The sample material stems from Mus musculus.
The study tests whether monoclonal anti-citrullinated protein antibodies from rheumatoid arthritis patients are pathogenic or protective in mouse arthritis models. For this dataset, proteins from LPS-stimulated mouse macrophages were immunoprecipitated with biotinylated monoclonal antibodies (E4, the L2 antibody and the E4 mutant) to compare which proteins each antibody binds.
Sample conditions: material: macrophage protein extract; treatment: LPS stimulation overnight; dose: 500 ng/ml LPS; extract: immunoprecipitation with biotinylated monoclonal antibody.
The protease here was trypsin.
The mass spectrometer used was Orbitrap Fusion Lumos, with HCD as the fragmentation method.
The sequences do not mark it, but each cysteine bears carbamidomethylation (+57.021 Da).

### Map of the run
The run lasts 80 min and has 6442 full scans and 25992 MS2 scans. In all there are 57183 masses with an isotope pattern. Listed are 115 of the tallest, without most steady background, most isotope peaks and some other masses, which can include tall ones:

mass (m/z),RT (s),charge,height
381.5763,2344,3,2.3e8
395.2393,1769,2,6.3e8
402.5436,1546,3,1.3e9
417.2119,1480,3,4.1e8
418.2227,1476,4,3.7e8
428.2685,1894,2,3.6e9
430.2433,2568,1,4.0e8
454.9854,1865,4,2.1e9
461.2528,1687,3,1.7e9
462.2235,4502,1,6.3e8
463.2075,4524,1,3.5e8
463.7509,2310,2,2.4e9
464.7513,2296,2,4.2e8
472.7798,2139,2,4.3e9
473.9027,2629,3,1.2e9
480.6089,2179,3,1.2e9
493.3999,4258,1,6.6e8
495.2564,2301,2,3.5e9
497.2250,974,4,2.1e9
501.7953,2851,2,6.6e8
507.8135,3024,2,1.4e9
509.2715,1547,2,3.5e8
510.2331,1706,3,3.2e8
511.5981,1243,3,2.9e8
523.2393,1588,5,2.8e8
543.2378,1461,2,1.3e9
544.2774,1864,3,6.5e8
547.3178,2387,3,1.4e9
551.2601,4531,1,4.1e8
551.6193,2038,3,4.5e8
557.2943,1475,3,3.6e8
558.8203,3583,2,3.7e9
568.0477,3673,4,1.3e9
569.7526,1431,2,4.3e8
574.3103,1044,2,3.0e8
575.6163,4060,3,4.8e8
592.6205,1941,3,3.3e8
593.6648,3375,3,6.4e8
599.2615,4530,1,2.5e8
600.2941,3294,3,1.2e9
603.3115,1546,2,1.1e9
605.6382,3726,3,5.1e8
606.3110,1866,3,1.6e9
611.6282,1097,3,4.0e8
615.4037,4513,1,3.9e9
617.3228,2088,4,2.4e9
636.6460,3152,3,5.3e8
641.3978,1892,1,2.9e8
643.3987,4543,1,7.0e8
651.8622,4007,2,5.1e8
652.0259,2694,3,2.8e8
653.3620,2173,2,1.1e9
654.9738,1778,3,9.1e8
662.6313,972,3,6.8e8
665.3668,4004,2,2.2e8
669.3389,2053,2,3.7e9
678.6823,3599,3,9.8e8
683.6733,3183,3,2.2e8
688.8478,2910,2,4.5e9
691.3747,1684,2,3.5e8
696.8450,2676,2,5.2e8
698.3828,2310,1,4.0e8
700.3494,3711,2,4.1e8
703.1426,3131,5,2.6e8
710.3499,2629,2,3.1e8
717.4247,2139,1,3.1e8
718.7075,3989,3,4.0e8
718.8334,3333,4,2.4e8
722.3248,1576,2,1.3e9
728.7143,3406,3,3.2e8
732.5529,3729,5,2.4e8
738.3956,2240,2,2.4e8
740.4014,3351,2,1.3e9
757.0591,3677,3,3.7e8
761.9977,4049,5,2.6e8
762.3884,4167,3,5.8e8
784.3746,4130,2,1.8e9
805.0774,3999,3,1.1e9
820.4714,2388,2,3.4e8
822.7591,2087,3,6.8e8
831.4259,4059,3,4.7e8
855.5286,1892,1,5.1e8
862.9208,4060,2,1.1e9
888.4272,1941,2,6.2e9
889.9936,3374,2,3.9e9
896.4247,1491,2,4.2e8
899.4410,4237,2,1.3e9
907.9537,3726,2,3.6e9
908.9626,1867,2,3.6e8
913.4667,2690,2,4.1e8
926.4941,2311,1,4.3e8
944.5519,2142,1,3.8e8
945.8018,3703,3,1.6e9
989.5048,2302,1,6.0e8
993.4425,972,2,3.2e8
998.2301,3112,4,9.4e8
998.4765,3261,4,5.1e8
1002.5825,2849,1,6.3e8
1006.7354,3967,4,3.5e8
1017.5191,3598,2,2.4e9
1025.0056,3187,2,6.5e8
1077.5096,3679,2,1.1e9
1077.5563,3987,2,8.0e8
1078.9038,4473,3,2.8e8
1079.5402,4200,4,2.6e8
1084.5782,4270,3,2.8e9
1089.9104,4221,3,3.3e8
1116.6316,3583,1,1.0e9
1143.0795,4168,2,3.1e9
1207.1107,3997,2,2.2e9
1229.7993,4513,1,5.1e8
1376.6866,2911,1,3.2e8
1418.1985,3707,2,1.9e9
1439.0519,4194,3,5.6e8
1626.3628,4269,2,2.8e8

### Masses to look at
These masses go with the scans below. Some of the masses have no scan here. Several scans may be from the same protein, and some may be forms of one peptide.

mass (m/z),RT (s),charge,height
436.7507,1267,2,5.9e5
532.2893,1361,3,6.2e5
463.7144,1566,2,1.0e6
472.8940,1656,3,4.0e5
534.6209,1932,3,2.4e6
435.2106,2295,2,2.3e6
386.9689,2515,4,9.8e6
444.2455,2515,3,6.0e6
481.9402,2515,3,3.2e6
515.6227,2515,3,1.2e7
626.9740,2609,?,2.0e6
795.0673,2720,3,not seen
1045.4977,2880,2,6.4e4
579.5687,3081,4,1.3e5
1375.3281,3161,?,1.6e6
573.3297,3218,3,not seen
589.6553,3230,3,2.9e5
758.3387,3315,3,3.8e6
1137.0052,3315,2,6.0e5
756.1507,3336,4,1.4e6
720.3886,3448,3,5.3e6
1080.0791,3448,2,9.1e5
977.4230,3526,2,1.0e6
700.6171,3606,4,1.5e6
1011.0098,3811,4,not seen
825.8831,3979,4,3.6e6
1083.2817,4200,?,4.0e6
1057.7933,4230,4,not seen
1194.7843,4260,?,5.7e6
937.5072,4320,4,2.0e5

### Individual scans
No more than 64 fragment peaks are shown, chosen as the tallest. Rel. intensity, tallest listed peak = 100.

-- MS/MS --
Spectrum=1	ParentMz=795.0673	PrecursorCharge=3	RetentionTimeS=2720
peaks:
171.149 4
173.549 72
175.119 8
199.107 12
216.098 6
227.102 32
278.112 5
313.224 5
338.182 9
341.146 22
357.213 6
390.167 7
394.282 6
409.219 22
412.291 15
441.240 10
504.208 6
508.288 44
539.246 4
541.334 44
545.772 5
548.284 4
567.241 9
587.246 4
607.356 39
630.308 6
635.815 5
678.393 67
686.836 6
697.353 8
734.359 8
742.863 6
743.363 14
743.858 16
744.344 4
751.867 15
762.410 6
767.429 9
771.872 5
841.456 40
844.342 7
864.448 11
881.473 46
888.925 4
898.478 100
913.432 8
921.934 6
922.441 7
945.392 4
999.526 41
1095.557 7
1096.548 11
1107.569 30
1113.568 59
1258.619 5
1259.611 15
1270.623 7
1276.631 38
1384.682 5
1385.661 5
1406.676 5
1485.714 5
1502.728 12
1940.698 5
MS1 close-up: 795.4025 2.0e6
Ions assigned:
| m/z | ion |
|---|---|
| 898.478 | y8 |
| 678.393 | y6 |
| 1113.568 | y10 |
| 881.473 | b8 |
| 541.334 | b5 |
| 508.288 | y4 |
| 999.526 | y9 |
| 841.456 | y7 |
| 607.356 | y5 |
| 1276.631 | y11 |
| 227.102 | int. EP |
| 1107.569 | b10 |
| 341.146 | int. PEN |
| 409.219 | y3 |
| 743.858 | b13^2+ isotope |
| 751.867 | y13^2+ |
| 1259.611 | y11-NH3 |
| 412.291 | b4 |
| 743.363 | b13^2+ |
| 199.107 | int. EP-CO |
| 1502.728 | y13 |
| 864.448 | b8-NH3 |
| 1096.548 | y10-NH3 |
| 441.240 | b8^2+ |
| 767.429 | b7 |
| 567.241 | int. PENPE |
| 338.182 | y2 |
| 913.432 | y16-NH3^2+ |
| 175.119 | y1 |
| 734.359 | b13-H2O^2+ |
| 390.167 | int. PEY |
| 1270.623 | b11 |
| 922.441 | y16^2+ isotope |
| 1095.557 | y10-H2O |
| 504.208 | int. NPEY |
| 357.213 | int. KVE |
| 742.863 | y13-H2O^2+ |
| 216.098 | int. NT |
| 394.282 | b4-H2O |
| 921.934 | y16^2+ |
| 630.308 | y11-NH3^2+ |
| 1258.619 | y11-H2O |
| 1384.682 | b12 |
| 635.815 | b11^2+ |
| 771.872 | b14^2+ |
| 545.772 | b10-NH3^2+ |
| 1485.714 | b13 |
| 313.224 | b3 |
| 278.112 | int. YN |
| 888.925 | b16^2+ |
| 548.284 | y10-H2O^2+ |
Sequence: ALKVEPENPEYNTGYAVVAYR
Estimated confidence: 0.99

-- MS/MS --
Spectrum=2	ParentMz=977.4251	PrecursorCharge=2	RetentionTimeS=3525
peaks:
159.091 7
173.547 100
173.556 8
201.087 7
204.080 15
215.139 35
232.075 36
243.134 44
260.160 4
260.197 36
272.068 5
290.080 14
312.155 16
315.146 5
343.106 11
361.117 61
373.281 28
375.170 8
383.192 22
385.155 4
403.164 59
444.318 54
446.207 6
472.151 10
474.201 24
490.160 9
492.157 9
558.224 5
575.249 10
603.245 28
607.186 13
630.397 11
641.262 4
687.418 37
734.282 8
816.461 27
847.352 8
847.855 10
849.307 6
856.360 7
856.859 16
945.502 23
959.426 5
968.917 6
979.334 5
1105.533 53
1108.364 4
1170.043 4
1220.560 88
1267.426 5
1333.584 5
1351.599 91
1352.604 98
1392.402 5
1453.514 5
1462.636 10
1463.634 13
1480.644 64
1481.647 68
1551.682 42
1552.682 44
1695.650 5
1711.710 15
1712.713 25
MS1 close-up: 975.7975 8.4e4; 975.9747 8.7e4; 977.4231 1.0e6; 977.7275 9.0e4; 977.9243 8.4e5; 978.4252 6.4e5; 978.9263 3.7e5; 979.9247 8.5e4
Ions assigned:
| m/z | ion |
|---|---|
| 1352.604 | y11 isotope |
| 1351.599 | y11 |
| 1220.560 | y10 |
| 1481.647 | y12 isotope |
| 1480.644 | y12 |
| 361.117 | int. ECA |
| 403.164 | b3 |
| 444.318 | y4 |
| 1105.533 | y9 |
| 243.134 | b2 |
| 1552.682 | y13 isotope |
| 1551.682 | y13 |
| 687.418 | y6 |
| 232.075 | int. CA |
| 260.197 | y2 |
| 215.139 | a2 |
| 373.281 | y3 |
| 603.245 | b5 |
| 816.461 | y7 |
| 1712.713 | y14 isotope |
| 474.201 | b4 |
| 945.502 | y8 |
| 1711.710 | y14 |
| 204.080 | int. CA-CO |
| 290.080 | int. EC |
| 1463.634 | y12-H2O isotope |
| 630.397 | y5 |
| 343.106 | int. ECA-H2O |
| 575.249 | a5 |
| 847.855 | y14-H2O^2+ isotope |
| 1462.636 | y12-H2O |
| 492.157 | int. CAEM |
| 490.160 | int. ECAE |
| 734.282 | b6 |
| 847.352 | y14-H2O^2+ |
| 375.170 | a3 |
| 201.087 | int. AE |
| 856.360 | y14^2+ |
| 159.091 | W immonium |
| 849.307 | b7 |
| 968.917 | p-NH3^2+ |
| 446.207 | a4 |
| 1333.584 | y11-H2O |
| 1267.426 | b10 |
| 272.068 | int. EC-H2O |
| 315.146 | int. GWA |
| 385.155 | b3-H2O |
Sequence: LECAEMDCEEGWALLK
Estimated confidence: 0.99

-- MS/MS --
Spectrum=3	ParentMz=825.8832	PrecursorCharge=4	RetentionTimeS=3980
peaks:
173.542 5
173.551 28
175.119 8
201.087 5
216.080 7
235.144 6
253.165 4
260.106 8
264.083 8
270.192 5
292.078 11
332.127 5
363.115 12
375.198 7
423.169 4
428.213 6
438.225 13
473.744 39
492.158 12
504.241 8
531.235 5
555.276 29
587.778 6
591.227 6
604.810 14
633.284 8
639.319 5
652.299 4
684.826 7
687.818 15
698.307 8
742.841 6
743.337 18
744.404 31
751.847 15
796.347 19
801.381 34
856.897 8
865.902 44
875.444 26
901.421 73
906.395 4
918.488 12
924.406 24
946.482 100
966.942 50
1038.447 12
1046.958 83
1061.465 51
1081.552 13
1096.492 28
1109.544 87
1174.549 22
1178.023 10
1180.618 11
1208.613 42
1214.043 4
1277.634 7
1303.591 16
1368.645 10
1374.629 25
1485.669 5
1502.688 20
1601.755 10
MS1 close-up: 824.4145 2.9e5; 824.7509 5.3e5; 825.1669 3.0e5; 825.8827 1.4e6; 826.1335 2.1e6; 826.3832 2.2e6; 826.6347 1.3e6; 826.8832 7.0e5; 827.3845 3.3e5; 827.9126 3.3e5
Ions assigned:
| m/z | ion |
|---|---|
| 946.482 | b8 |
| 1109.544 | b9 |
| 1046.958 | y17^2+ |
| 901.421 | y15^2+ |
| 1061.465 | y8 |
| 966.942 | y16^2+ |
| 865.902 | y14^2+ |
| 1208.613 | b10 |
| 473.744 | b8^2+ |
| 801.381 | y13^2+ |
| 744.404 | b6 |
| 555.276 | b9^2+ |
| 1096.492 | y18^2+ |
| 875.444 | b7 |
| 1374.629 | y11 |
| 924.406 | y7 |
| 1174.549 | y9 |
| 1502.688 | y12 |
| 796.347 | y6 |
| 743.337 | y12-NH3^2+ |
| 1303.591 | y10 |
| 751.847 | y12^2+ |
| 687.818 | y11^2+ |
| 604.810 | b10^2+ |
| 1081.552 | a9 |
| 438.225 | b7^2+ |
| 363.115 | int. CMA |
| 918.488 | a8 |
| 1038.447 | y17-NH3^2+ |
| 492.158 | int. CMAE |
| 1180.618 | a10 |
| 292.078 | int. CM |
| 1368.645 | b11 |
| 1178.023 | y19^2+ |
| 1601.755 | y13 |
| 698.307 | y17^3+ |
| 856.897 | y14-H2O^2+ |
| 260.106 | int. VC |
| 175.119 | y1 |
| 504.241 | y4 |
| 633.284 | y5 |
| 264.083 | int. CM-CO |
| 684.826 | b11^2+ |
| 375.198 | y3 |
| 742.841 | y12-H2O^2+ |
| 587.778 | y9^2+ |
| 428.213 | int. AEVQ |
| 332.127 | int. EMA |
| 270.192 | b2 |
| 201.087 | int. AE |
| 1485.669 | y12-NH3 |
| 531.235 | y8^2+ |
| 423.169 | int. YVC |
| 652.299 | y10^2+ |
| 253.165 | b2-NH3 |
| 906.395 | y7-H2O |
Sequence: LRPTFEMAYVCMAEVQAEIHQYEEAER
Estimated confidence: 0.99

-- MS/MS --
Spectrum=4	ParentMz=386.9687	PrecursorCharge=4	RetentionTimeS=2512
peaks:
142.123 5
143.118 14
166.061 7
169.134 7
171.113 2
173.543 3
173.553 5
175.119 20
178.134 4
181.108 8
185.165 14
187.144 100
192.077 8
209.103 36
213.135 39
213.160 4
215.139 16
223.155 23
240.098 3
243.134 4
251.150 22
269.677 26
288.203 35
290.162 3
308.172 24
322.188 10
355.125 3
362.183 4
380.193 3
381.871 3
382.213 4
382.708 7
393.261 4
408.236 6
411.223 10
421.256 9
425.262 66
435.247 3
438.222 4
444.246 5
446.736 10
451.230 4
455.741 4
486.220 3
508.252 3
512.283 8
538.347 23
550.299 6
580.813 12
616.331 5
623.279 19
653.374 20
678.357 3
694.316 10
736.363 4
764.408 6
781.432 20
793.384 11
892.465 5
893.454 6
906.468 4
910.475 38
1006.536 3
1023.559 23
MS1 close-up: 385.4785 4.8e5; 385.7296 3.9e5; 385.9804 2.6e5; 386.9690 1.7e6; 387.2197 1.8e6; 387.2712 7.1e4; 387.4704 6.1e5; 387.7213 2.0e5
Ions assigned:
| m/z | ion |
|---|---|
| 187.144 | a2 |
| 425.262 | y3 |
| 213.135 | y3^2+ |
| 910.475 | y7 |
| 209.103 | int. AH |
| 288.203 | y2 |
| 269.677 | y4^2+ |
| 308.172 | int. VAH |
| 538.347 | y4 |
| 223.155 | int. HI-CO |
| 1023.559 | y8 |
| 251.150 | int. HI |
| 175.119 | y1 |
| 653.374 | y5 |
| 781.432 | y6 |
| 215.139 | b2 |
| 185.165 | int. LV-CO |
| 143.118 | int. VA-CO |
| 580.813 | y9^2+ |
| 411.223 | y10^3+ |
| 446.736 | y7-H2O^2+ |
| 322.188 | int. AHI |
| 421.256 | int. LVAH |
| 181.108 | int. AH-CO |
| 512.283 | y8^2+ |
| 764.408 | y6-NH3 |
| 893.454 | y7-NH3 |
| 408.236 | y3-NH3 |
| 616.331 | y10^2+ |
| 892.465 | y7-H2O |
| 444.246 | y11^3+ |
| 451.230 | int. AHIE |
| 455.741 | y7^2+ |
| 213.160 | int. LV |
| 243.134 | int. IE |
| 362.183 | int. HIE-H2O |
| 382.213 | y6-H2O^2+ |
| 380.193 | int. HIE |
| 1006.536 | y8-NH3 |
| 508.252 | int. HIEQ |
| 486.220 | int. IEQD |
| 171.113 | int. VA |
Sequence: TLVAHIEQDIHLR
Estimated confidence: 0.99

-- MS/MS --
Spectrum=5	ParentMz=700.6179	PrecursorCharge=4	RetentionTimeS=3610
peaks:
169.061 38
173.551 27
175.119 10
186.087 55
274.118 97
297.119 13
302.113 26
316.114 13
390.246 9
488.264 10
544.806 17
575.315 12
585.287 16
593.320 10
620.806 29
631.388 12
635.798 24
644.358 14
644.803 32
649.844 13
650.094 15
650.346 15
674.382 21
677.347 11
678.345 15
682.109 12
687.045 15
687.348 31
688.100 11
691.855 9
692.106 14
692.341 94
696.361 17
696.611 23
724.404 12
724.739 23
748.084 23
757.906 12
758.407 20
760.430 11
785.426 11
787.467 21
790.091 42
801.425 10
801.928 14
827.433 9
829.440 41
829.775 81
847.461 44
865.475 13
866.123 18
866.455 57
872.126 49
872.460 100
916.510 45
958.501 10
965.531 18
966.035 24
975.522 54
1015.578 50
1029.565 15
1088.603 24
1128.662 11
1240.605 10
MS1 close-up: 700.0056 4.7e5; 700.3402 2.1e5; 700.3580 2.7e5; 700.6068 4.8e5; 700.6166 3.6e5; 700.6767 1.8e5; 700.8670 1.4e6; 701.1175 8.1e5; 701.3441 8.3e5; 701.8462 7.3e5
Ions assigned:
| m/z | ion |
|---|---|
| 872.460 | y23^3+ isotope |
| 829.775 | y22^3+ isotope |
| 186.087 | b2 |
| 975.522 | y8 |
| 872.126 | y23^3+ |
| 847.461 | y7 |
| 829.440 | y22^3+ |
| 169.061 | b2-NH3 |
| 966.035 | y17^2+ isotope |
| 1088.603 | y9 |
| 724.739 | y19^3+ isotope |
| 696.611 | p-NH3^4+ isotope |
| 748.084 | y20^3+ |
| 965.531 | y17^2+ |
| 544.806 | y9^2+ |
| 696.361 | p-NH3^4+ |
| 1029.565 | y18^2+ |
| 801.928 | y14^2+ isotope |
| 865.475 | y15^2+ |
| 297.119 | b3-NH3 |
| 316.114 | int. DEA |
| 631.388 | y5 |
| 724.404 | y19^3+ |
| 760.430 | y6 |
| 801.425 | y14^2+ |
| 488.264 | y8^2+ |
| 1240.605 | b23-NH3^2+ |
| 175.119 | y1 |
| 958.501 | y8-NH3 |
| 390.246 | y3 |
Sequence: GQQDEALQSLKEAEALIQSEQLSKR
Estimated confidence: 0.99

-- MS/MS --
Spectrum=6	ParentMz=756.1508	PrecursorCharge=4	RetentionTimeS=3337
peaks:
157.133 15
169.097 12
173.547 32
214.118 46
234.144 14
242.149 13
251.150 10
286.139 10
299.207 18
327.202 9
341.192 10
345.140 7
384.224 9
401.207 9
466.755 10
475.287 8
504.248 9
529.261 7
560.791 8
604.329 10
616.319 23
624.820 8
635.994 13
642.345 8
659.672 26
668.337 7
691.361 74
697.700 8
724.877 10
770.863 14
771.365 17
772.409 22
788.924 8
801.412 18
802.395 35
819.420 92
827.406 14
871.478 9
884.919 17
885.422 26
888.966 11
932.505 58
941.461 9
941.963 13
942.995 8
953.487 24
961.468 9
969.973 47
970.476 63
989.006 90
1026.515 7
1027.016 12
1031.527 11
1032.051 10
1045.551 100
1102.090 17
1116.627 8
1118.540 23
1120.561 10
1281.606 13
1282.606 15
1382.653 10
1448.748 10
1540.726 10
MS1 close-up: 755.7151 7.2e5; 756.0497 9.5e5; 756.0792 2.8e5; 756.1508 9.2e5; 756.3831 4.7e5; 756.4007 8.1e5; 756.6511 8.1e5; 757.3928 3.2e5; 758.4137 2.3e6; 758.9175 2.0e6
Ions assigned:
| m/z | ion |
|---|---|
| 1045.551 | b19^2+ |
| 819.420 | y7 |
| 989.006 | b18^2+ |
| 691.361 | y6 |
| 932.505 | y8 |
| 802.395 | y7-NH3 |
| 659.672 | b18^3+ |
| 953.487 | b17^2+ |
| 801.412 | y7-H2O |
| 299.207 | int. LKG |
| 1102.090 | b20^2+ |
| 234.144 | y2 |
| 635.994 | b17^3+ |
| 242.149 | int. LQ |
| 888.966 | b16^2+ |
| 724.877 | b13^2+ |
| 604.329 | y5 |
| 1448.748 | b13 |
| 466.755 | y8^2+ |
| 251.150 | b2 |
| 504.248 | b9^2+ |
| 401.207 | y7-H2O^2+ |
| 788.924 | b14^2+ |
| 624.820 | b11^2+ |
| 475.287 | y4 |
| 560.791 | b10^2+ |
| 1116.627 | y10 |
| 942.995 | y17-NH3^2+ |
| 345.140 | int. QSE |
| 668.337 | b12^2+ |
Sequence: HLKGQQDEALQSLKEAEALIQSEQLSK
Estimated confidence: 0.99

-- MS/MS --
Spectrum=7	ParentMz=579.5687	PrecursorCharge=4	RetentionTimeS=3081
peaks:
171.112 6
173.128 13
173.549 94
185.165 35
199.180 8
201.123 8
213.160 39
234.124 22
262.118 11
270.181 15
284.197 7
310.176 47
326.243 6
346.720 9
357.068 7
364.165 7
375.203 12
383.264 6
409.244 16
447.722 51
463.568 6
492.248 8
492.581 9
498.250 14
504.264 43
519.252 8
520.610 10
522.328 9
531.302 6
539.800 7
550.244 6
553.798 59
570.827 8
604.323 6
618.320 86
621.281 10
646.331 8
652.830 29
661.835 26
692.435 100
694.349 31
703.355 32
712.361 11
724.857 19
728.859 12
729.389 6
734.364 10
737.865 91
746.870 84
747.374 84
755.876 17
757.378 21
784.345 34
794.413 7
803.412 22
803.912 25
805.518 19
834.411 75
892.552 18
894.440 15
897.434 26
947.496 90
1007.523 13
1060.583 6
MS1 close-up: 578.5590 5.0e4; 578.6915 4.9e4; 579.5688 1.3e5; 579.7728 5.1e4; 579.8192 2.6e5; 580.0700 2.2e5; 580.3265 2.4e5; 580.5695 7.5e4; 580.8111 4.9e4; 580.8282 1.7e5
Ions assigned:
| m/z | ion |
|---|---|
| 692.435 | y6 |
| 618.320 | b10^2+ |
| 747.374 | b13-H2O^2+ isotope |
| 746.870 | b13-H2O^2+ |
| 553.798 | b9^2+ |
| 447.722 | b7^2+ |
| 310.176 | y2 |
| 504.264 | b8^2+ |
| 213.160 | int. LV |
| 185.165 | int. LV-CO |
| 703.355 | b12-H2O^2+ |
| 652.830 | b11-H2O^2+ |
| 661.835 | b11^2+ |
| 803.912 | b14-NH3^2+ |
| 803.412 | b14-H2O^2+ |
| 757.378 | b6 |
| 805.518 | y7 |
| 892.552 | y8 |
| 755.876 | b13^2+ |
| 409.244 | y3 |
| 894.440 | b7 |
| 270.181 | int. GLV |
| 1007.523 | b8 |
| 173.128 | int. SL-CO |
| 712.361 | b12^2+ |
| 522.328 | y4 |
| 346.720 | y6^2+ |
| 201.123 | int. SL |
| 284.197 | int. LLG |
| 383.264 | int. LGLV |
| 171.112 | int. LG |
Sequence: RVCQNVHLVESTSLLGLVYK
Estimated confidence: 0.99

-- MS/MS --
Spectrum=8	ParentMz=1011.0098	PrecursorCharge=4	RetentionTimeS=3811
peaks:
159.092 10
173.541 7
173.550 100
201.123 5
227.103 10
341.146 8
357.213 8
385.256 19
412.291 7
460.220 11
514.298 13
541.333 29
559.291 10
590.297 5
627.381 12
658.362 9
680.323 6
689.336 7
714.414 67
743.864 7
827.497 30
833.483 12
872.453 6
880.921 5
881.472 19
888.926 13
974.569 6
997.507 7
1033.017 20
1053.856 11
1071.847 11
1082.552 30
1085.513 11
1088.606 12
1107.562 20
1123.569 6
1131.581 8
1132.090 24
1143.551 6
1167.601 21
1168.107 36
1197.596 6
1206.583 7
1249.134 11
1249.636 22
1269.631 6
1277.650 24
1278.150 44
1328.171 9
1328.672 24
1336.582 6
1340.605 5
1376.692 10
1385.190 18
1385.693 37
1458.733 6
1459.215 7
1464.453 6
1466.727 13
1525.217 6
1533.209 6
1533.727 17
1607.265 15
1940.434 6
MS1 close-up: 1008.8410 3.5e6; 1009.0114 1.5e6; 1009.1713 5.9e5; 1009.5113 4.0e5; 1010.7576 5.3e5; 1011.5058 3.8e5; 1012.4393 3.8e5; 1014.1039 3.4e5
Ions assigned:
| m/z | ion |
|---|---|
| 714.414 | y6 |
| 1278.150 | y22^2+ isotope |
| 1385.693 | y24^2+ isotope |
| 1168.107 | y20^2+ isotope |
| 827.497 | y7 |
| 1082.552 | y18^2+ |
| 541.333 | b5 |
| 1132.090 | y19^2+ |
| 1328.672 | y23^2+ isotope |
| 1277.650 | y22^2+ |
| 1249.636 | y21^2+ isotope |
| 1167.601 | y20^2+ |
| 1107.562 | b10 |
| 1033.017 | y17^2+ |
| 881.472 | b8 |
| 385.256 | y3 |
| 1385.190 | y24^2+ |
| 514.298 | y4 |
| 1466.727 | y25^2+ |
| 888.926 | b16^2+ |
| 1088.606 | y9 |
| 627.381 | y5 |
| 1249.134 | y21^2+ |
| 227.103 | int. EP |
| 1376.692 | y24-NH3^2+ |
| 1328.171 | y23^2+ |
| 341.146 | int. PEN |
| 357.213 | int. KVE |
| 997.507 | y16^2+ |
| 412.291 | b4 |
| 974.569 | y8 |
| 1533.209 | b27^2+ |
| 1123.569 | y19-NH3^2+ |
| 201.123 | int. IS |
Sequence: ALKVEPENPEYNTGYAVVAYRQDLDDNFISLEPLR selected as M+2
Estimated confidence: 0.99

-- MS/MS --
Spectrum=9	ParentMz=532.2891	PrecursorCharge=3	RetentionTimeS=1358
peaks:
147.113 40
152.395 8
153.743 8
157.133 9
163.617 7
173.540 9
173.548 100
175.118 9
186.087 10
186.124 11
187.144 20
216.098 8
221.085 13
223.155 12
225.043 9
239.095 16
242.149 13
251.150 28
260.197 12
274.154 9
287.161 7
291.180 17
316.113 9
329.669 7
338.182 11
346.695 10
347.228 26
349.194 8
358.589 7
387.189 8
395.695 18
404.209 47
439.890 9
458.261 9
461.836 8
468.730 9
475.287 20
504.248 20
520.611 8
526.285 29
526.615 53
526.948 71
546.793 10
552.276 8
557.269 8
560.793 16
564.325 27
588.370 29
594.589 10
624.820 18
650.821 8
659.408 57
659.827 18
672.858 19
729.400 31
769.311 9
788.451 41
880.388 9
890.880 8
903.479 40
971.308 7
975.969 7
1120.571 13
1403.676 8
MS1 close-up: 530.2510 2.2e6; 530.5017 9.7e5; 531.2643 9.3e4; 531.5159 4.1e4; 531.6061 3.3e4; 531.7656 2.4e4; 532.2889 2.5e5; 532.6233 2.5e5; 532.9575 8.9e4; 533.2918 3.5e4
Compared with scan 6, this peptide measures about 1426.73 Da lighter. Recurring here: scan 6's b2, b9^2+, b10^2+ and b11^2+.
Ions assigned:
| m/z | ion |
|---|---|
| 526.948 | p-NH3^3+ isotope |
| 659.408 | y6 |
| 526.615 | p-NH3^3+ |
| 404.209 | b7^2+ |
| 788.451 | y7 |
| 147.113 | y1 |
| 903.479 | y8 |
| 729.400 | y13^2+ |
| 588.370 | y5 |
| 526.285 | p-H2O^3+ |
| 251.150 | b2 |
| 564.325 | b5 |
| 347.228 | y3 |
| 504.248 | b9^2+ |
| 475.287 | y4 |
| 672.858 | y12^2+ |
| 659.827 | b12-NH3^2+ |
| 624.820 | b11^2+ |
| 395.695 | b7-NH3^2+ |
| 560.793 | b10^2+ |
| 242.149 | int. LQ |
| 1120.571 | b10 |
| 223.155 | a2 |
| 260.197 | y2 |
| 338.182 | b6-NH3^2+ |
| 186.124 | int. KG |
| 346.695 | b6^2+ |
| 186.087 | int. GQ |
| 458.261 | y4-NH3 |
| 274.154 | b5-NH3^2+ |
| 468.730 | b8^2+ |
| 316.113 | int. DEA |
| 216.098 | int. QS |
| 552.276 | b10-NH3^2+ |
Sequence: HLKGQQDEALQSLK
Estimated confidence: 0.99

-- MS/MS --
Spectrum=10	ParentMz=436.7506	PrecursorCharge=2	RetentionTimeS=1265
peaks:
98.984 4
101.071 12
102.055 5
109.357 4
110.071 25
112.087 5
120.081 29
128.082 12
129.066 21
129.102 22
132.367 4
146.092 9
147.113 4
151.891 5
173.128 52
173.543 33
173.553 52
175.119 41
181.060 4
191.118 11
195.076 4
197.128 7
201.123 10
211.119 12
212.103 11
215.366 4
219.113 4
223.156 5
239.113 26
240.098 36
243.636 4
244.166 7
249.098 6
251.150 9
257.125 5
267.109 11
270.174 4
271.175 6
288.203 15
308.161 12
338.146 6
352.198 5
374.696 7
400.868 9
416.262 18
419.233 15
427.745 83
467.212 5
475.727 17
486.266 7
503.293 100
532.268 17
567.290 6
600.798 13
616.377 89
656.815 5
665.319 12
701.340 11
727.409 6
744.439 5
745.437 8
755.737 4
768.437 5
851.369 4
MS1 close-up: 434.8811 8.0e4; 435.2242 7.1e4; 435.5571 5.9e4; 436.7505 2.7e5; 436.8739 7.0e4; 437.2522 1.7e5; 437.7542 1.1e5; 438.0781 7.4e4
Ions assigned:
| m/z | ion |
|---|---|
| 503.293 | y4 |
| 616.377 | y5 |
| 427.745 | p-H2O^2+ |
| 173.128 | int. IS-CO |
| 175.119 | y1 |
| 240.098 | b2-NH3 |
| 239.113 | b2-H2O |
| 416.262 | y3 |
| 288.203 | y2 |
| 101.071 | a1 |
| 201.123 | int. IS |
| 486.266 | y4-NH3 |
| 727.409 | y6-NH3 |
| 567.290 | b5-H2O |
| 271.175 | y2-NH3 |
| 112.087 | R-NH3 immonium |
| 257.125 | b2 |
| 744.439 | y6 |
| 352.198 | b3-H2O |
| 243.636 | y4-NH3^2+ |
Sequence: QQISQLR
Estimated confidence: 0.99

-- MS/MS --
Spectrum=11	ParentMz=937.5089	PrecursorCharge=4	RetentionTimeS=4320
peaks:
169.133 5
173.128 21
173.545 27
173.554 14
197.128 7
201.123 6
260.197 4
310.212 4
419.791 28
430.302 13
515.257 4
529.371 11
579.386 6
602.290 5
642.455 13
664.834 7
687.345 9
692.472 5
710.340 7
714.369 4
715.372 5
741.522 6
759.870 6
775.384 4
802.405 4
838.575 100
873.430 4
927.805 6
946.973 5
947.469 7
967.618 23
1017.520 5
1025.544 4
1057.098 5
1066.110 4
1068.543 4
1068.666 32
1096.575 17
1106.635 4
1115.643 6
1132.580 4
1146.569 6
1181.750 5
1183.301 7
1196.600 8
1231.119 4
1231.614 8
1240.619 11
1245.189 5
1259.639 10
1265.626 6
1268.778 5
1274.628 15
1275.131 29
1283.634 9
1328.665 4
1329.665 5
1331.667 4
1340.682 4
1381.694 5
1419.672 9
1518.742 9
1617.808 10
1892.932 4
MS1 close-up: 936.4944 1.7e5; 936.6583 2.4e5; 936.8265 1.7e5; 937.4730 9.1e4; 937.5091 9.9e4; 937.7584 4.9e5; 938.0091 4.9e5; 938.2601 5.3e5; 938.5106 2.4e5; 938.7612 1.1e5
Ions assigned:
| m/z | ion |
|---|---|
| 838.575 | y8 |
| 1068.666 | y10 |
| 1275.131 | b22-NH3^2+ |
| 419.791 | y8^2+ |
| 967.618 | y9 |
| 173.128 | a2 |
| 1096.575 | b10 |
| 1274.628 | b22-H2O^2+ |
| 430.302 | y4 |
| 642.455 | y6 |
| 529.371 | y5 |
| 1617.808 | b14 |
| 1259.639 | b11 |
| 1518.742 | b13 |
| 687.345 | b6 |
| 1283.634 | b22^2+ |
| 1419.672 | b12 |
| 1196.600 | b20^2+ |
| 1231.614 | b21-NH3^2+ |
| 197.128 | int. PV |
| 947.469 | b16^2+ isotope |
| 710.340 | b12^2+ |
| 201.123 | b2 |
| 741.522 | y7 |
| 579.386 | int. PVIVGL |
| 759.870 | b13^2+ |
| 169.133 | int. PV-CO |
| 1381.694 | b24-H2O^2+ |
| 1268.778 | y12 |
| 1181.750 | y11 |
| 946.973 | b16^2+ |
| 1057.098 | y19-NH3^2+ |
| 310.212 | int. PVI |
| 1231.119 | b21-H2O^2+ |
| 1025.544 | b9 |
| 1106.635 | y20-NH3^2+ |
| 1892.932 | b16 |
| 873.430 | b15^2+ |
| 260.197 | y2 |
| 1331.667 | b23-NH3^2+ |
Sequence: SLSVYHPQLAYCVVQFLEKESSLTEPVIVGLLK
Estimated confidence: 0.99

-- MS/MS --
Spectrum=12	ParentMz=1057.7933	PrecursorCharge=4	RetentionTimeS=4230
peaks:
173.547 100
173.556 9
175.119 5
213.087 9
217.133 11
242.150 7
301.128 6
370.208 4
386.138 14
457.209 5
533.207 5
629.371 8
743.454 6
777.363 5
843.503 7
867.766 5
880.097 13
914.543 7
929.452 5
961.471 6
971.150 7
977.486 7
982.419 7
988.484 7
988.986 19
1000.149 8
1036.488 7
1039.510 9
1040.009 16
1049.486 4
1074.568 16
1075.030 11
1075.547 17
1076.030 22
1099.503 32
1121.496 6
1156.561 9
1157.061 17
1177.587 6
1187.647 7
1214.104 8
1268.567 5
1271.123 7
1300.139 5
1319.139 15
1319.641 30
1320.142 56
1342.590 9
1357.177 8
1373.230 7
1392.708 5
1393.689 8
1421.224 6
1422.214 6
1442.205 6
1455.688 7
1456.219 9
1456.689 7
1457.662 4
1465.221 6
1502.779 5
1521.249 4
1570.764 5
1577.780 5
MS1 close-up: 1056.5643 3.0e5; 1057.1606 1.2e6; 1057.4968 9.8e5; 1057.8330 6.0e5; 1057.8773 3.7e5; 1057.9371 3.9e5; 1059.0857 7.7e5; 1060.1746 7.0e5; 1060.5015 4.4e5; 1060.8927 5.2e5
Ions assigned:
| m/z | ion |
|---|---|
| 1074.568 | y9 |
| 1039.510 | b9-H2O |
| 629.371 | y5 |
| 1357.177 | b23^2+ |
| 914.543 | y8 |
| 1187.647 | y10 |
| 843.503 | y7 |
| 1455.688 | b25-H2O^2+ |
| 242.150 | b2 |
| 175.119 | y1 |
| 1577.780 | b27^2+ |
| 370.208 | b3 |
| 1521.249 | b26^2+ |
Sequence: LQQVLQMESHIQSTSDRIQFN(deam)DLQSLLCATLQNVLR
Estimated confidence: 0.35
Also possible: LQQVLQMESHIQSTSDRIQFNDLQ(deam)SLLCATLQNVLR, 0.15; LQQVLQMESHIQSTSDRIQ(deam)FNDLQSLLCATLQNVLR, 0.10; LQQVLQMESHIQ(deam)STSDRIQFNDLQSLLCATLQNVLR, 0.10
The peaks do not settle the modification site.

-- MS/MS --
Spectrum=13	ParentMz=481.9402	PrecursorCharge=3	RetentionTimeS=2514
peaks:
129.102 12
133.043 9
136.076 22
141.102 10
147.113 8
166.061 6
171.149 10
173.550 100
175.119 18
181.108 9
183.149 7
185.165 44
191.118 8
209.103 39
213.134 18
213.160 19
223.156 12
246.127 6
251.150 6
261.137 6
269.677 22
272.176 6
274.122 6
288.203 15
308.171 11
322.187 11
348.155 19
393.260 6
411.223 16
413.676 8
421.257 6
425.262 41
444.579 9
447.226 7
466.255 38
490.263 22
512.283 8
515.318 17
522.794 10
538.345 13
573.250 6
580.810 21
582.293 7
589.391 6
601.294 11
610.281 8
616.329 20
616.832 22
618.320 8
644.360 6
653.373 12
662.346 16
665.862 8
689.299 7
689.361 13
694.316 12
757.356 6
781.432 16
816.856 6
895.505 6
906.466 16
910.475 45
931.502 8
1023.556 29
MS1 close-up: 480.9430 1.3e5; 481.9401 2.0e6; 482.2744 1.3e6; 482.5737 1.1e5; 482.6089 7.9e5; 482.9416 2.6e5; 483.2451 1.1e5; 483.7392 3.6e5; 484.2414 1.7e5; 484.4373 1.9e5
Compared with scan 4, the neutral mass is about 101.05 Da lighter. The two peak together, so the shorter may have broken off the longer in the ion source. The peaks in common include scan 4's y5, y6, y7, y8, y8^2+, y9^2+, y10^2+ and y10^3+.
Ions assigned:
| m/z | ion |
|---|---|
| 910.475 | y7 |
| 185.165 | a2 |
| 425.262 | y3 |
| 1023.556 | y8 |
| 269.677 | y4^2+ |
| 616.832 | y10^2+ isotope |
| 580.810 | y9^2+ |
| 616.329 | y10^2+ |
| 213.160 | b2 |
| 175.119 | y1 |
| 213.134 | y3^2+ |
| 781.432 | y6 |
| 411.223 | y10^3+ |
| 906.466 | b8 |
| 288.203 | y2 |
| 538.345 | y4 |
| 653.373 | y5 |
| 322.187 | int. AHI |
| 308.171 | int. VAH |
| 512.283 | y8^2+ |
| 665.862 | y11^2+ |
| 447.226 | y7-NH3^2+ |
| 421.257 | b4 |
| 393.260 | a4 |
Sequence: LVAHIEQDIHLR
Estimated confidence: 0.99

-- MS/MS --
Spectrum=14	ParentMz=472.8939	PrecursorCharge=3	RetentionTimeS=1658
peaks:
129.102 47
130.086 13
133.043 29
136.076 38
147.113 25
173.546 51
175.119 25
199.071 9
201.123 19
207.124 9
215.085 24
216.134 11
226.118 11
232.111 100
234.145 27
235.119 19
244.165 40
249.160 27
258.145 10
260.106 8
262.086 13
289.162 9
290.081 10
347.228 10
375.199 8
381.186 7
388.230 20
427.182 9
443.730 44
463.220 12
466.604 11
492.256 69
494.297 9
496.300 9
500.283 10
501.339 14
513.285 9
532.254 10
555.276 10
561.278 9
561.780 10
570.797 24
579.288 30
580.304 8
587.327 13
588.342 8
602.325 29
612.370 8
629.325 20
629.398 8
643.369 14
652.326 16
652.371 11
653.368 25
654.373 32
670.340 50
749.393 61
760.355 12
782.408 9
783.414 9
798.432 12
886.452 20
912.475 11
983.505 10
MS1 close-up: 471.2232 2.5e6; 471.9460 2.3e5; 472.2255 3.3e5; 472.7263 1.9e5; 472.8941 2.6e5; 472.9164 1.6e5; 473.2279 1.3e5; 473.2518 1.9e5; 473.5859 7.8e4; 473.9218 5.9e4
Ions assigned:
| m/z | ion |
|---|---|
| 232.111 | a2 |
| 492.256 | y8^2+ |
| 749.393 | y6 |
| 443.730 | y7^2+ |
| 579.288 | y10^2+ |
| 602.325 | y5 |
| 133.043 | a1 |
| 175.119 | y1 |
| 886.452 | y7 |
| 983.505 | y8 |
| 375.199 | y3 |
| 260.106 | b2 |
Sequence: CVSSPHFQVAER
Estimated confidence: 0.99

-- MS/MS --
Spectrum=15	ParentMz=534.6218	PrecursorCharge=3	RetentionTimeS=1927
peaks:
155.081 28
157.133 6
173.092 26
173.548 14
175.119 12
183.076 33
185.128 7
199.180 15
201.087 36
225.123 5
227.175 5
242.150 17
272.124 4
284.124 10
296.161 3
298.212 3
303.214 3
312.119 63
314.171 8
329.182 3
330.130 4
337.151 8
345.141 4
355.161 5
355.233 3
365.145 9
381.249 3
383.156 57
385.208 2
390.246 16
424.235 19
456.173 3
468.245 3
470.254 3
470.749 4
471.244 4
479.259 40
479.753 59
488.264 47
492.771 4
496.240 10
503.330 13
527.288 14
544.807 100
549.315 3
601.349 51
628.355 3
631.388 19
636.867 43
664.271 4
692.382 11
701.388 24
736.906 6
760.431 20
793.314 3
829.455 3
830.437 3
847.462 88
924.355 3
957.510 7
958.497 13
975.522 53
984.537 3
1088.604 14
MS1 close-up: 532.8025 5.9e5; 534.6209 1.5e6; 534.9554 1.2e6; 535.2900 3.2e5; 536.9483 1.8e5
Against scan 5, this peptide measures about 1197.60 Da lighter. The peaks in common include that scan's y3, y5, y6, y7, y8, y8^2+, y9 and y9^2+.
Ions assigned:
| m/z | ion |
|---|---|
| 544.807 | y9^2+ |
| 847.462 | y7 |
| 312.119 | b3-H2O |
| 479.753 | y8-NH3^2+ |
| 383.156 | b4-H2O |
| 975.522 | y8 |
| 601.349 | y10^2+ |
| 488.264 | y8^2+ |
| 636.867 | y11^2+ |
| 479.259 | y8-H2O^2+ |
| 201.087 | b2 |
| 183.076 | b2-H2O |
| 173.092 | a2 |
| 701.388 | y12^2+ |
| 760.431 | y6 |
| 424.235 | y7^2+ |
| 631.388 | y5 |
| 242.150 | int. IQ |
| 390.246 | y3 |
| 199.180 | int. LI-CO |
| 1088.604 | y9 |
| 503.330 | y4 |
| 958.497 | y8-NH3 |
| 175.119 | y1 |
| 692.382 | y12-H2O^2+ |
| 496.240 | b5-H2O |
| 314.171 | int. EAL |
| 185.128 | int. AL |
| 957.510 | y8-H2O |
| 157.133 | int. AL-CO |
| 736.906 | y13^2+ |
| 227.175 | int. LI |
| 272.124 | int. AEA |
| 345.141 | int. QSE |
| 330.130 | b3 |
| 303.214 | y2 |
| 329.182 | int. IQS |
| 829.455 | y7-H2O |
| 830.437 | y7-NH3 |
| 355.233 | int. LIQ |
| 298.212 | int. ALI |
| 628.355 | y11-NH3^2+ |
| 296.161 | int. EAL-H2O |
| 385.208 | int. AEAL |
Sequence: EAEALIQSEQLSKR
Estimated confidence: 0.99
Probable second peptide in the scan: LKKLEEDQIIMEDQNCK [z=4] - y5 664.271, y6 793.314, y7 924.355, b8 984.537

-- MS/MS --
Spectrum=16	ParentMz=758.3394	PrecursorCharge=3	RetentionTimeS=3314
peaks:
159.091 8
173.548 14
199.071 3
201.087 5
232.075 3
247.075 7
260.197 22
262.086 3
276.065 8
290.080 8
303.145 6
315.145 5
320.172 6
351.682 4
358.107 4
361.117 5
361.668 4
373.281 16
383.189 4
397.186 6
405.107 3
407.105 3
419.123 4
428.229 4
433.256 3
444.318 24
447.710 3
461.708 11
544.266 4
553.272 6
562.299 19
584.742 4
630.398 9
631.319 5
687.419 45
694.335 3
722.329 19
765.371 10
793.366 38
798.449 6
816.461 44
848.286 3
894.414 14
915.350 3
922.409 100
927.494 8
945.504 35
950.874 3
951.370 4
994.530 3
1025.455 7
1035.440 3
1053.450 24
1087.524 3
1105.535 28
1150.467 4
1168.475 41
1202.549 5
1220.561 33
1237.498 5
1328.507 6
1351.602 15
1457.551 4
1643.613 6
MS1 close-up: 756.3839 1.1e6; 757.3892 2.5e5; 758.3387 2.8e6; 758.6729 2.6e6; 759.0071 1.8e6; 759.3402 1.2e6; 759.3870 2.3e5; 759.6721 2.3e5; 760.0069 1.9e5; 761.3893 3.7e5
Relative to scan 2, the neutral mass is about 319.16 Da heavier. Shared peaks include that scan's y4, y5, y6, y7, y8, y9, y10 and y11. Moved by the same mass: that scan's b2 to 562.299 (b4 here), b3 to 722.329 (b5 here), b4 to 793.366 (b6 here), b5 to 922.409 (b7 here), b6 to 1053.450 (b8 here).
Ions assigned:
| m/z | ion |
|---|---|
| 922.409 | b7 |
| 687.419 | y6 |
| 816.461 | y7 |
| 1168.475 | b9 |
| 793.366 | b6 |
| 945.504 | y8 |
| 1220.561 | y10 |
| 1105.535 | y9 |
| 1053.450 | b8 |
| 444.318 | y4 |
| 260.197 | y2 |
| 562.299 | b4 |
| 722.329 | b5 |
| 373.281 | y3 |
| 1351.602 | y11 |
| 894.414 | a7 |
| 461.708 | b7^2+ |
| 765.371 | a6 |
| 630.398 | y5 |
| 159.091 | W immonium |
| 927.494 | y8-H2O |
| 276.065 | int. DC |
| 290.080 | int. EC |
| 1025.455 | a8 |
| 247.075 | int. MD |
| 553.272 | y9^2+ |
| 320.172 | b2 |
| 303.145 | b2-NH3 |
| 397.186 | b6^2+ |
| 1643.613 | b13 |
| 798.449 | y7-H2O |
| 1328.507 | b10 |
| 315.145 | int. GWA |
| 361.117 | int. ECA |
| 1202.549 | y10-H2O |
| 201.087 | int. AE |
| 428.229 | int. GWAL |
| 361.668 | b5^2+ |
| 1457.551 | b11 |
| 584.742 | b9^2+ |
| 1150.467 | b9-H2O |
| 951.370 | b15^2+ isotope |
| 419.123 | int. CEE |
| 544.266 | y9-H2O^2+ |
| 405.107 | int. DCE |
| 1087.524 | y9-H2O |
| 232.075 | int. CA |
| 407.105 | int. MDC |
| 694.335 | a5 |
| 950.874 | b15^2+ |
| 262.086 | int. EC-CO |
| 1035.440 | b8-H2O |
| 915.350 | b14^2+ |
| 433.256 | b3 |
Sequence: YRLECAEMDCEEGWALLK
Estimated confidence: 0.98

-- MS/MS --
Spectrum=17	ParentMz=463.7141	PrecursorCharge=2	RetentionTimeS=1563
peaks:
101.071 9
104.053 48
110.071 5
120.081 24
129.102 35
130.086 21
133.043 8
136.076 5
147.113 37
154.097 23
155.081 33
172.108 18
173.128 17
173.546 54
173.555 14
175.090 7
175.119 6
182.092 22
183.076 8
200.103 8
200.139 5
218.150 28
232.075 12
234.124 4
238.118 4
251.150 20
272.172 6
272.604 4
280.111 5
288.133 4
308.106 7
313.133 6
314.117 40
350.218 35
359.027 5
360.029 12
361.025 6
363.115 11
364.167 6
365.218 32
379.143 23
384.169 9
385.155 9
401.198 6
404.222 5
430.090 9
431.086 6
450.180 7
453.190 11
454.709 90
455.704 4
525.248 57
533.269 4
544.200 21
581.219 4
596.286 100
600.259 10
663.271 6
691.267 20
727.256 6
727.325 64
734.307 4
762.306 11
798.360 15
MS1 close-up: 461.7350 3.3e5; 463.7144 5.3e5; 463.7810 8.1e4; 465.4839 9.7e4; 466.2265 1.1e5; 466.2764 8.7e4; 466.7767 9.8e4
Ions assigned:
| m/z | ion |
|---|---|
| 596.286 | y5 |
| 454.709 | p-H2O^2+ |
| 727.325 | y6 |
| 525.248 | y4 |
| 104.053 | M immonium |
| 314.117 | b3-NH3 |
| 147.113 | y1 |
| 129.102 | y1-H2O |
| 365.218 | y3 |
| 218.150 | y2 |
| 120.081 | F immonium |
| 379.143 | int. ACF |
| 182.092 | b2-H2O |
| 544.200 | b5-H2O |
| 130.086 | y1-NH3 |
| 691.267 | b6-H2O |
| 172.108 | a2 |
| 798.360 | y7 |
| 232.075 | int. AC |
| 363.115 | int. MAC |
| 762.306 | b7-H2O |
| 384.169 | b4-H2O |
| 385.155 | b4-NH3 |
| 101.071 | a1 |
| 133.043 | C(cam) immonium |
| 183.076 | b2-NH3 |
| 200.103 | b2 |
| 308.106 | int. CF |
| 450.180 | int. ACFA |
| 364.167 | y6^2+ |
| 313.133 | b3-H2O |
| 200.139 | y2-H2O |
| 280.111 | int. CF-CO |
Sequence: QAMACFAK
Estimated confidence: 0.99

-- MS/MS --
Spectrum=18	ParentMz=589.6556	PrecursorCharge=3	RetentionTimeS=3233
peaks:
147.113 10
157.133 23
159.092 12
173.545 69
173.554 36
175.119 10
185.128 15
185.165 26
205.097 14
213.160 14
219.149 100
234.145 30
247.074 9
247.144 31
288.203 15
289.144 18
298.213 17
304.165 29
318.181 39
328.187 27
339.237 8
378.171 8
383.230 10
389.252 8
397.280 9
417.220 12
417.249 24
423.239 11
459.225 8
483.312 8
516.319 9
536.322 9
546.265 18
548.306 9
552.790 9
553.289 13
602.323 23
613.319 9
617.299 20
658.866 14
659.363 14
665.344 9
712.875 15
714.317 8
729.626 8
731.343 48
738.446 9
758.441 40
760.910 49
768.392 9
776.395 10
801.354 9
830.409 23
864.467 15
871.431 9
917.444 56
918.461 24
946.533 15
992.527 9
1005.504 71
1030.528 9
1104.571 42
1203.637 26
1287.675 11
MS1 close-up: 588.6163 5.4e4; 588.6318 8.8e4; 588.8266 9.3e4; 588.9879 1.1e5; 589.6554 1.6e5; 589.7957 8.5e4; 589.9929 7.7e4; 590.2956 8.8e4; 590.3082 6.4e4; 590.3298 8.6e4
Ions assigned:
| m/z | ion |
|---|---|
| 219.149 | a2 |
| 1005.504 | y9 |
| 760.910 | y14^2+ |
| 1104.571 | y10 |
| 758.441 | y7 |
| 318.181 | int. GFI |
| 247.144 | b2 |
| 234.145 | y2 |
| 304.165 | b3 |
| 1203.637 | y11 |
| 417.249 | int. VGFI |
| 602.323 | y11^2+ |
| 659.363 | y12^2+ isotope |
| 658.866 | y12^2+ |
| 147.113 | y1 |
| 552.790 | y10^2+ |
| 548.306 | y5 |
| 339.237 | int. PLK |
Sequence: FVGFIVVSCPLKADSK
Estimated confidence: 0.99

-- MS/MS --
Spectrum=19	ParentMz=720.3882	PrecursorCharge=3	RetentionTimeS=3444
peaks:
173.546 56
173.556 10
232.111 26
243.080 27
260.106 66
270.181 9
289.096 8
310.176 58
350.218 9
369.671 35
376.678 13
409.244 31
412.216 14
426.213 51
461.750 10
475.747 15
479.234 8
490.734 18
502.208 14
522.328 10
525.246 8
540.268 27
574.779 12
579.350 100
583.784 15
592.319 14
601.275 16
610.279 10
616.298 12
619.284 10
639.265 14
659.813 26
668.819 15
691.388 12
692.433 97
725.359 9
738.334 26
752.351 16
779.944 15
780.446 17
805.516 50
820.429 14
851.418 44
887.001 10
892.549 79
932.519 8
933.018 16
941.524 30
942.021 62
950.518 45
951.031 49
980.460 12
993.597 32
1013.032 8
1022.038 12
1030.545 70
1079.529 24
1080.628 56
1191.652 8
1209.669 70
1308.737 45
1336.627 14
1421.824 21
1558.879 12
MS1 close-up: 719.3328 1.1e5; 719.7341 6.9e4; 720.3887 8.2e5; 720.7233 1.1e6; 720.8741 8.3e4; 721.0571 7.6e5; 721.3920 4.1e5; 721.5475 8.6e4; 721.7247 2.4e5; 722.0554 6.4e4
Relative to scan 7, the neutral mass is about 156.10 Da lighter. Recurring here: that scan's y2, y3, y4, y6, y7 and y8. Moved by the same mass, divided by the ion's charge: that scan's b6 to 601.275 (b5 here), b7 to 738.334 (b6 here), b7^2+ to 369.671 (b6^2+ here), b8 to 851.418 (b7 here), b8^2+ to 426.213 (b7^2+ here).
Ions assigned:
| m/z | ion |
|---|---|
| 579.350 | y5 |
| 692.433 | y6 |
| 892.549 | y8 |
| 1030.545 | y18^2+ |
| 1209.669 | y11 |
| 260.106 | b2 |
| 942.021 | y17-NH3^2+ |
| 310.176 | y2 |
| 1080.628 | y10 |
| 426.213 | b7^2+ |
| 805.516 | y7 |
| 1308.737 | y12 |
| 851.418 | b7 |
| 369.671 | b6^2+ |
| 993.597 | y9 |
| 409.244 | y3 |
| 941.524 | y17-H2O^2+ |
| 540.268 | b9^2+ |
| 232.111 | a2 |
| 738.334 | b6 |
| 1079.529 | b9 |
| 1421.824 | y13 |
| 780.446 | y14^2+ isotope |
| 601.275 | b5 |
| 668.819 | b12-H2O^2+ |
| 583.784 | b10^2+ |
| 779.944 | y14^2+ |
| 475.747 | b8^2+ |
| 502.208 | b4 |
| 1336.627 | b12-H2O |
| 1022.038 | y18-NH3^2+ |
| 1558.879 | y14 |
| 574.779 | b10-H2O^2+ |
| 522.328 | y4 |
| 270.181 | int. GLV |
| 725.359 | b13-H2O^2+ |
| 350.218 | int. VHL |
| 289.096 | int. CQ |
| 1191.652 | y11-H2O |
| 479.234 | int. QNVH |
Sequence: VCQNVHLVESTSLLGLVYK
Estimated confidence: 0.99

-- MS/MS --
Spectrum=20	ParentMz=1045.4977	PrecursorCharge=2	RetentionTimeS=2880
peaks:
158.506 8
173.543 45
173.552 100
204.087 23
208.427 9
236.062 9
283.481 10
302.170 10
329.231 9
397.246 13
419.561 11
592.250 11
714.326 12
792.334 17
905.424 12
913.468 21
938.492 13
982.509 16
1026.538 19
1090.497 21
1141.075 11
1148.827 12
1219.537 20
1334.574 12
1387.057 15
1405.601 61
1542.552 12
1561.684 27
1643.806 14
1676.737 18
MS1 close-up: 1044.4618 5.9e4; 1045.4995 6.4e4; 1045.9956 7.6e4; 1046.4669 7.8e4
Ions assigned:
| m/z | ion |
|---|---|
| 1405.601 | y12 |
| 1561.684 | y14 |
| 1090.497 | y9 |
| 1219.537 | y10 |
| 792.334 | y6 |
| 397.246 | b4-H2O |
| 1334.574 | y11 |
| 905.424 | y7 |
| 592.250 | y4 |
| 302.170 | b3 |
Sequence: SLTINGVADENALAEECQR
Estimated confidence: 0.99

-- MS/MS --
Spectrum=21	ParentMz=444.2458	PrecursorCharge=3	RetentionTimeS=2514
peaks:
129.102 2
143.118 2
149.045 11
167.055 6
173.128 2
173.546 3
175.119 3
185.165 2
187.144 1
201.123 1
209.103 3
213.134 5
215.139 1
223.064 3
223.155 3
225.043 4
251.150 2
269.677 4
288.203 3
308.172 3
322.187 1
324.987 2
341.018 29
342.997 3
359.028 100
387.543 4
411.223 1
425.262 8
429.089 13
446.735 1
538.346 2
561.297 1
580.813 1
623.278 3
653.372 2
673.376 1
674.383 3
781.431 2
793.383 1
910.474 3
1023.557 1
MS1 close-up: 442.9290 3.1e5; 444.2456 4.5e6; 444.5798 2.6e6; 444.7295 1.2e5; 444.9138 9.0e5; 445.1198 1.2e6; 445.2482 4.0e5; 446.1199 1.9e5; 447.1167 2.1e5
Compared with scan 13, this peptide measures about 113.08 Da lighter. The two peak together, so the shorter may have broken off the longer in the ion source. Recurring here: that scan's y4, y4^2+, y5, y6, y7, y8, y9^2+ and y10^3+. Shifted by that mass: scan 13's b4 to 308.172 (b3 here), b8 to 793.383 (b7 here).
Ions assigned:
| m/z | ion |
|---|---|
| 425.262 | y3 |
| 213.134 | y3^2+ |
| 269.677 | y4^2+ |
| 387.543 | y9^3+ |
| 308.172 | b3 |
| 288.203 | y2 |
| 175.119 | y1 |
| 910.474 | y7 |
| 538.346 | y4 |
| 781.431 | y6 |
| 653.372 | y5 |
| 143.118 | a2 |
| 793.383 | b7 |
| 446.735 | y7-H2O^2+ |
| 1023.557 | y8 |
| 580.813 | y9^2+ |
| 411.223 | y10^3+ |
Sequence: VAHIEQDIHLR
Estimated confidence: 0.99

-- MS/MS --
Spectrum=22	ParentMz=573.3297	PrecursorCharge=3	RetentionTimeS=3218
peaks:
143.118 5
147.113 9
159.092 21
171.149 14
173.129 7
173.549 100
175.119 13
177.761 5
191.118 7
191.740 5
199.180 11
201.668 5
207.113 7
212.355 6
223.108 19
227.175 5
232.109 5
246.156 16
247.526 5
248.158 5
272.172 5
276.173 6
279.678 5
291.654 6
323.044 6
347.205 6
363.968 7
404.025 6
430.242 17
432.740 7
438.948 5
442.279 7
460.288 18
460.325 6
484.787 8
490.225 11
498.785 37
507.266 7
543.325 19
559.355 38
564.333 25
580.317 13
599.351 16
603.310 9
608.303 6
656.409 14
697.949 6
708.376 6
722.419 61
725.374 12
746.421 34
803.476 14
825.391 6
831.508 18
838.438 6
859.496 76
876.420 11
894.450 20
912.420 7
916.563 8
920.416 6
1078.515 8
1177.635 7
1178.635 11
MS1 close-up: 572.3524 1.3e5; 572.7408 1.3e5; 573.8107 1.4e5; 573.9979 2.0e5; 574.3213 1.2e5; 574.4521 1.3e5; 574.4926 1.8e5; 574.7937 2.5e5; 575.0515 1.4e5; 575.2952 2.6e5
Ions assigned:
| m/z | ion |
|---|---|
| 859.496 | b7 |
| 722.419 | y6 |
| 559.355 | y5 |
| 498.785 | b8^2+ |
| 746.421 | b6 |
| 831.508 | a7 |
| 460.288 | y4 |
| 430.242 | y7^2+ |
| 246.156 | y2 |
| 599.351 | b5 |
| 580.317 | b9^2+ |
| 175.119 | y1 |
| 442.279 | y4-H2O |
| 347.205 | y3 |
Sequence: RLTVEFLHYVITAR
Estimated confidence: 0.99

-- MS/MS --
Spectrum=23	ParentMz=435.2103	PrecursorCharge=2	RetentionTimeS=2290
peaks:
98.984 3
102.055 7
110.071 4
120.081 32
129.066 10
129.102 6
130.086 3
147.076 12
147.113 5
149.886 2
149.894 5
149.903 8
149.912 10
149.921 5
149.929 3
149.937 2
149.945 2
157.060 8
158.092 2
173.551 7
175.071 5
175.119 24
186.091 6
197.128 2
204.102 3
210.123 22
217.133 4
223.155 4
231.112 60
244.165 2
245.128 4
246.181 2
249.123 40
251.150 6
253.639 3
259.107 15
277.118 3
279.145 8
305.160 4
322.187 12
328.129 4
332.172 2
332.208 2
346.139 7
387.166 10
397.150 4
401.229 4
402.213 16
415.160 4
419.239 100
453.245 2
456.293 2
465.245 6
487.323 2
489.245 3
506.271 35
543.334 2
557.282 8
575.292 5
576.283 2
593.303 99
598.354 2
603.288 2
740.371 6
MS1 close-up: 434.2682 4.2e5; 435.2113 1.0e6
Ions assigned:
| m/z | ion |
|---|---|
| 419.239 | y3 |
| 593.303 | y5 |
| 249.123 | a2 |
| 506.271 | y4 |
| 120.081 | F immonium |
| 175.119 | y1 |
| 402.213 | y3-NH3 |
| 259.107 | b2-H2O |
| 322.187 | y2 |
| 147.076 | int. SS-CO |
| 157.060 | int. SS-H2O |
| 346.139 | b3-H2O |
| 102.055 | a1 |
| 740.371 | y6 |
| 175.071 | int. SS |
| 575.292 | y5-H2O |
| 245.128 | y4-NH3^2+ |
| 401.229 | y3-H2O |
| 305.160 | y2-NH3 |
| 489.245 | y4-NH3 |
| 277.118 | b2 |
| 253.639 | y4^2+ |
| 158.092 | y1-NH3 |
Sequence: EFSSPFR
Estimated confidence: 0.99

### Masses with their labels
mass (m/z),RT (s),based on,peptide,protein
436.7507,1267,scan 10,QQISQLR,Ifit1
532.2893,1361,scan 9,HLKGQQDEALQSLK,Ifit1
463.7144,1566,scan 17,QAMACFAK,Ifit1
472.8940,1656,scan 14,CVSSPHFQVAER,Ppp2r5d (or a close relative)
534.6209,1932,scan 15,EAEALIQSEQLSKR,Ifit1
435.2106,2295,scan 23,EFSSPFR,Ifit1
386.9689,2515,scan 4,TLVAHIEQDIHLR,Ifit1
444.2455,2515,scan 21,VAHIEQDIHLR,Ifit1
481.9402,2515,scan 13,LVAHIEQDIHLR,Ifit1
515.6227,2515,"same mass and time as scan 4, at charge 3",TLVAHIEQDIHLR,Ifit1
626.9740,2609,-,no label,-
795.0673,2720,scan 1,ALKVEPENPEYNTGYAVVAYR,Ifit1
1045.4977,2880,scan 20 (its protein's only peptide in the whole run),SLTINGVADENALAEECQR,Dnajb6 (rests on one peptide)
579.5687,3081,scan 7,RVCQNVHLVESTSLLGLVYK,Ifit1
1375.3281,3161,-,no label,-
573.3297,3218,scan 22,RLTVEFLHYVITAR,Pes1
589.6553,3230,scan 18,FVGFIVVSCPLKADSK,Atp13a1
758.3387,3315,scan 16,YRLECAEMDCEEGWALLK,Ifit1
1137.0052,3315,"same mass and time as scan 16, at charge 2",YRLECAEMDCEEGWALLK,Ifit1
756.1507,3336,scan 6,HLKGQQDEALQSLKEAEALIQSEQLSK,Ifit1
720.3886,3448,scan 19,VCQNVHLVESTSLLGLVYK,Ifit1
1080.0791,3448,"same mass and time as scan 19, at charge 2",VCQNVHLVESTSLLGLVYK,Ifit1
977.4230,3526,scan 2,LECAEMDCEEGWALLK,Ifit1
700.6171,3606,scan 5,GQQDEALQSLKEAEALIQSEQLSKR,Ifit1
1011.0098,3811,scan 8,ALKVEPENPEYNTGYAVVAYRQDLDDNFISLEPLR selected as M+2,Ifit1
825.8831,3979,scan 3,LRPTFEMAYVCMAEVQAEIHQYEEAER,Ifit1
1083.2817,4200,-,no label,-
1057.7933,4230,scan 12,LQQVLQMESHIQSTSDRIQFN(deam)DLQSLLCATLQNVLR (only a guess),"Kpnb1, if the peptide is right"
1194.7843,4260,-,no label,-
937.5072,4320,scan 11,SLSVYHPQLAYCVVQFLEKESSLTEPVIVGLLK,Ppp2r5d

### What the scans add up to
- Scans 1, 2, 3, 4, 5, 6, 7, 8, 9, 10, 13, 15, 16, 17, 19, 21 and 23: 17 peptides of Antiviral innate immune response effector IFIT1 (Ifit1, Q64282). These scans cover residues 63-90, 124-148, 156-198, 288-294, 324-350, 360-372 and 418-437 of its 463 residues.
- Scans 11 and 14: 2 peptides of Serine/threonine-protein phosphatase 2A 56 kDa regulatory subunit (Ppp2r5d, Q7TNL5). These scans cover residues 328-360 and 403-414 of its 595 residues. 1 of the peptides could also come from a close relative.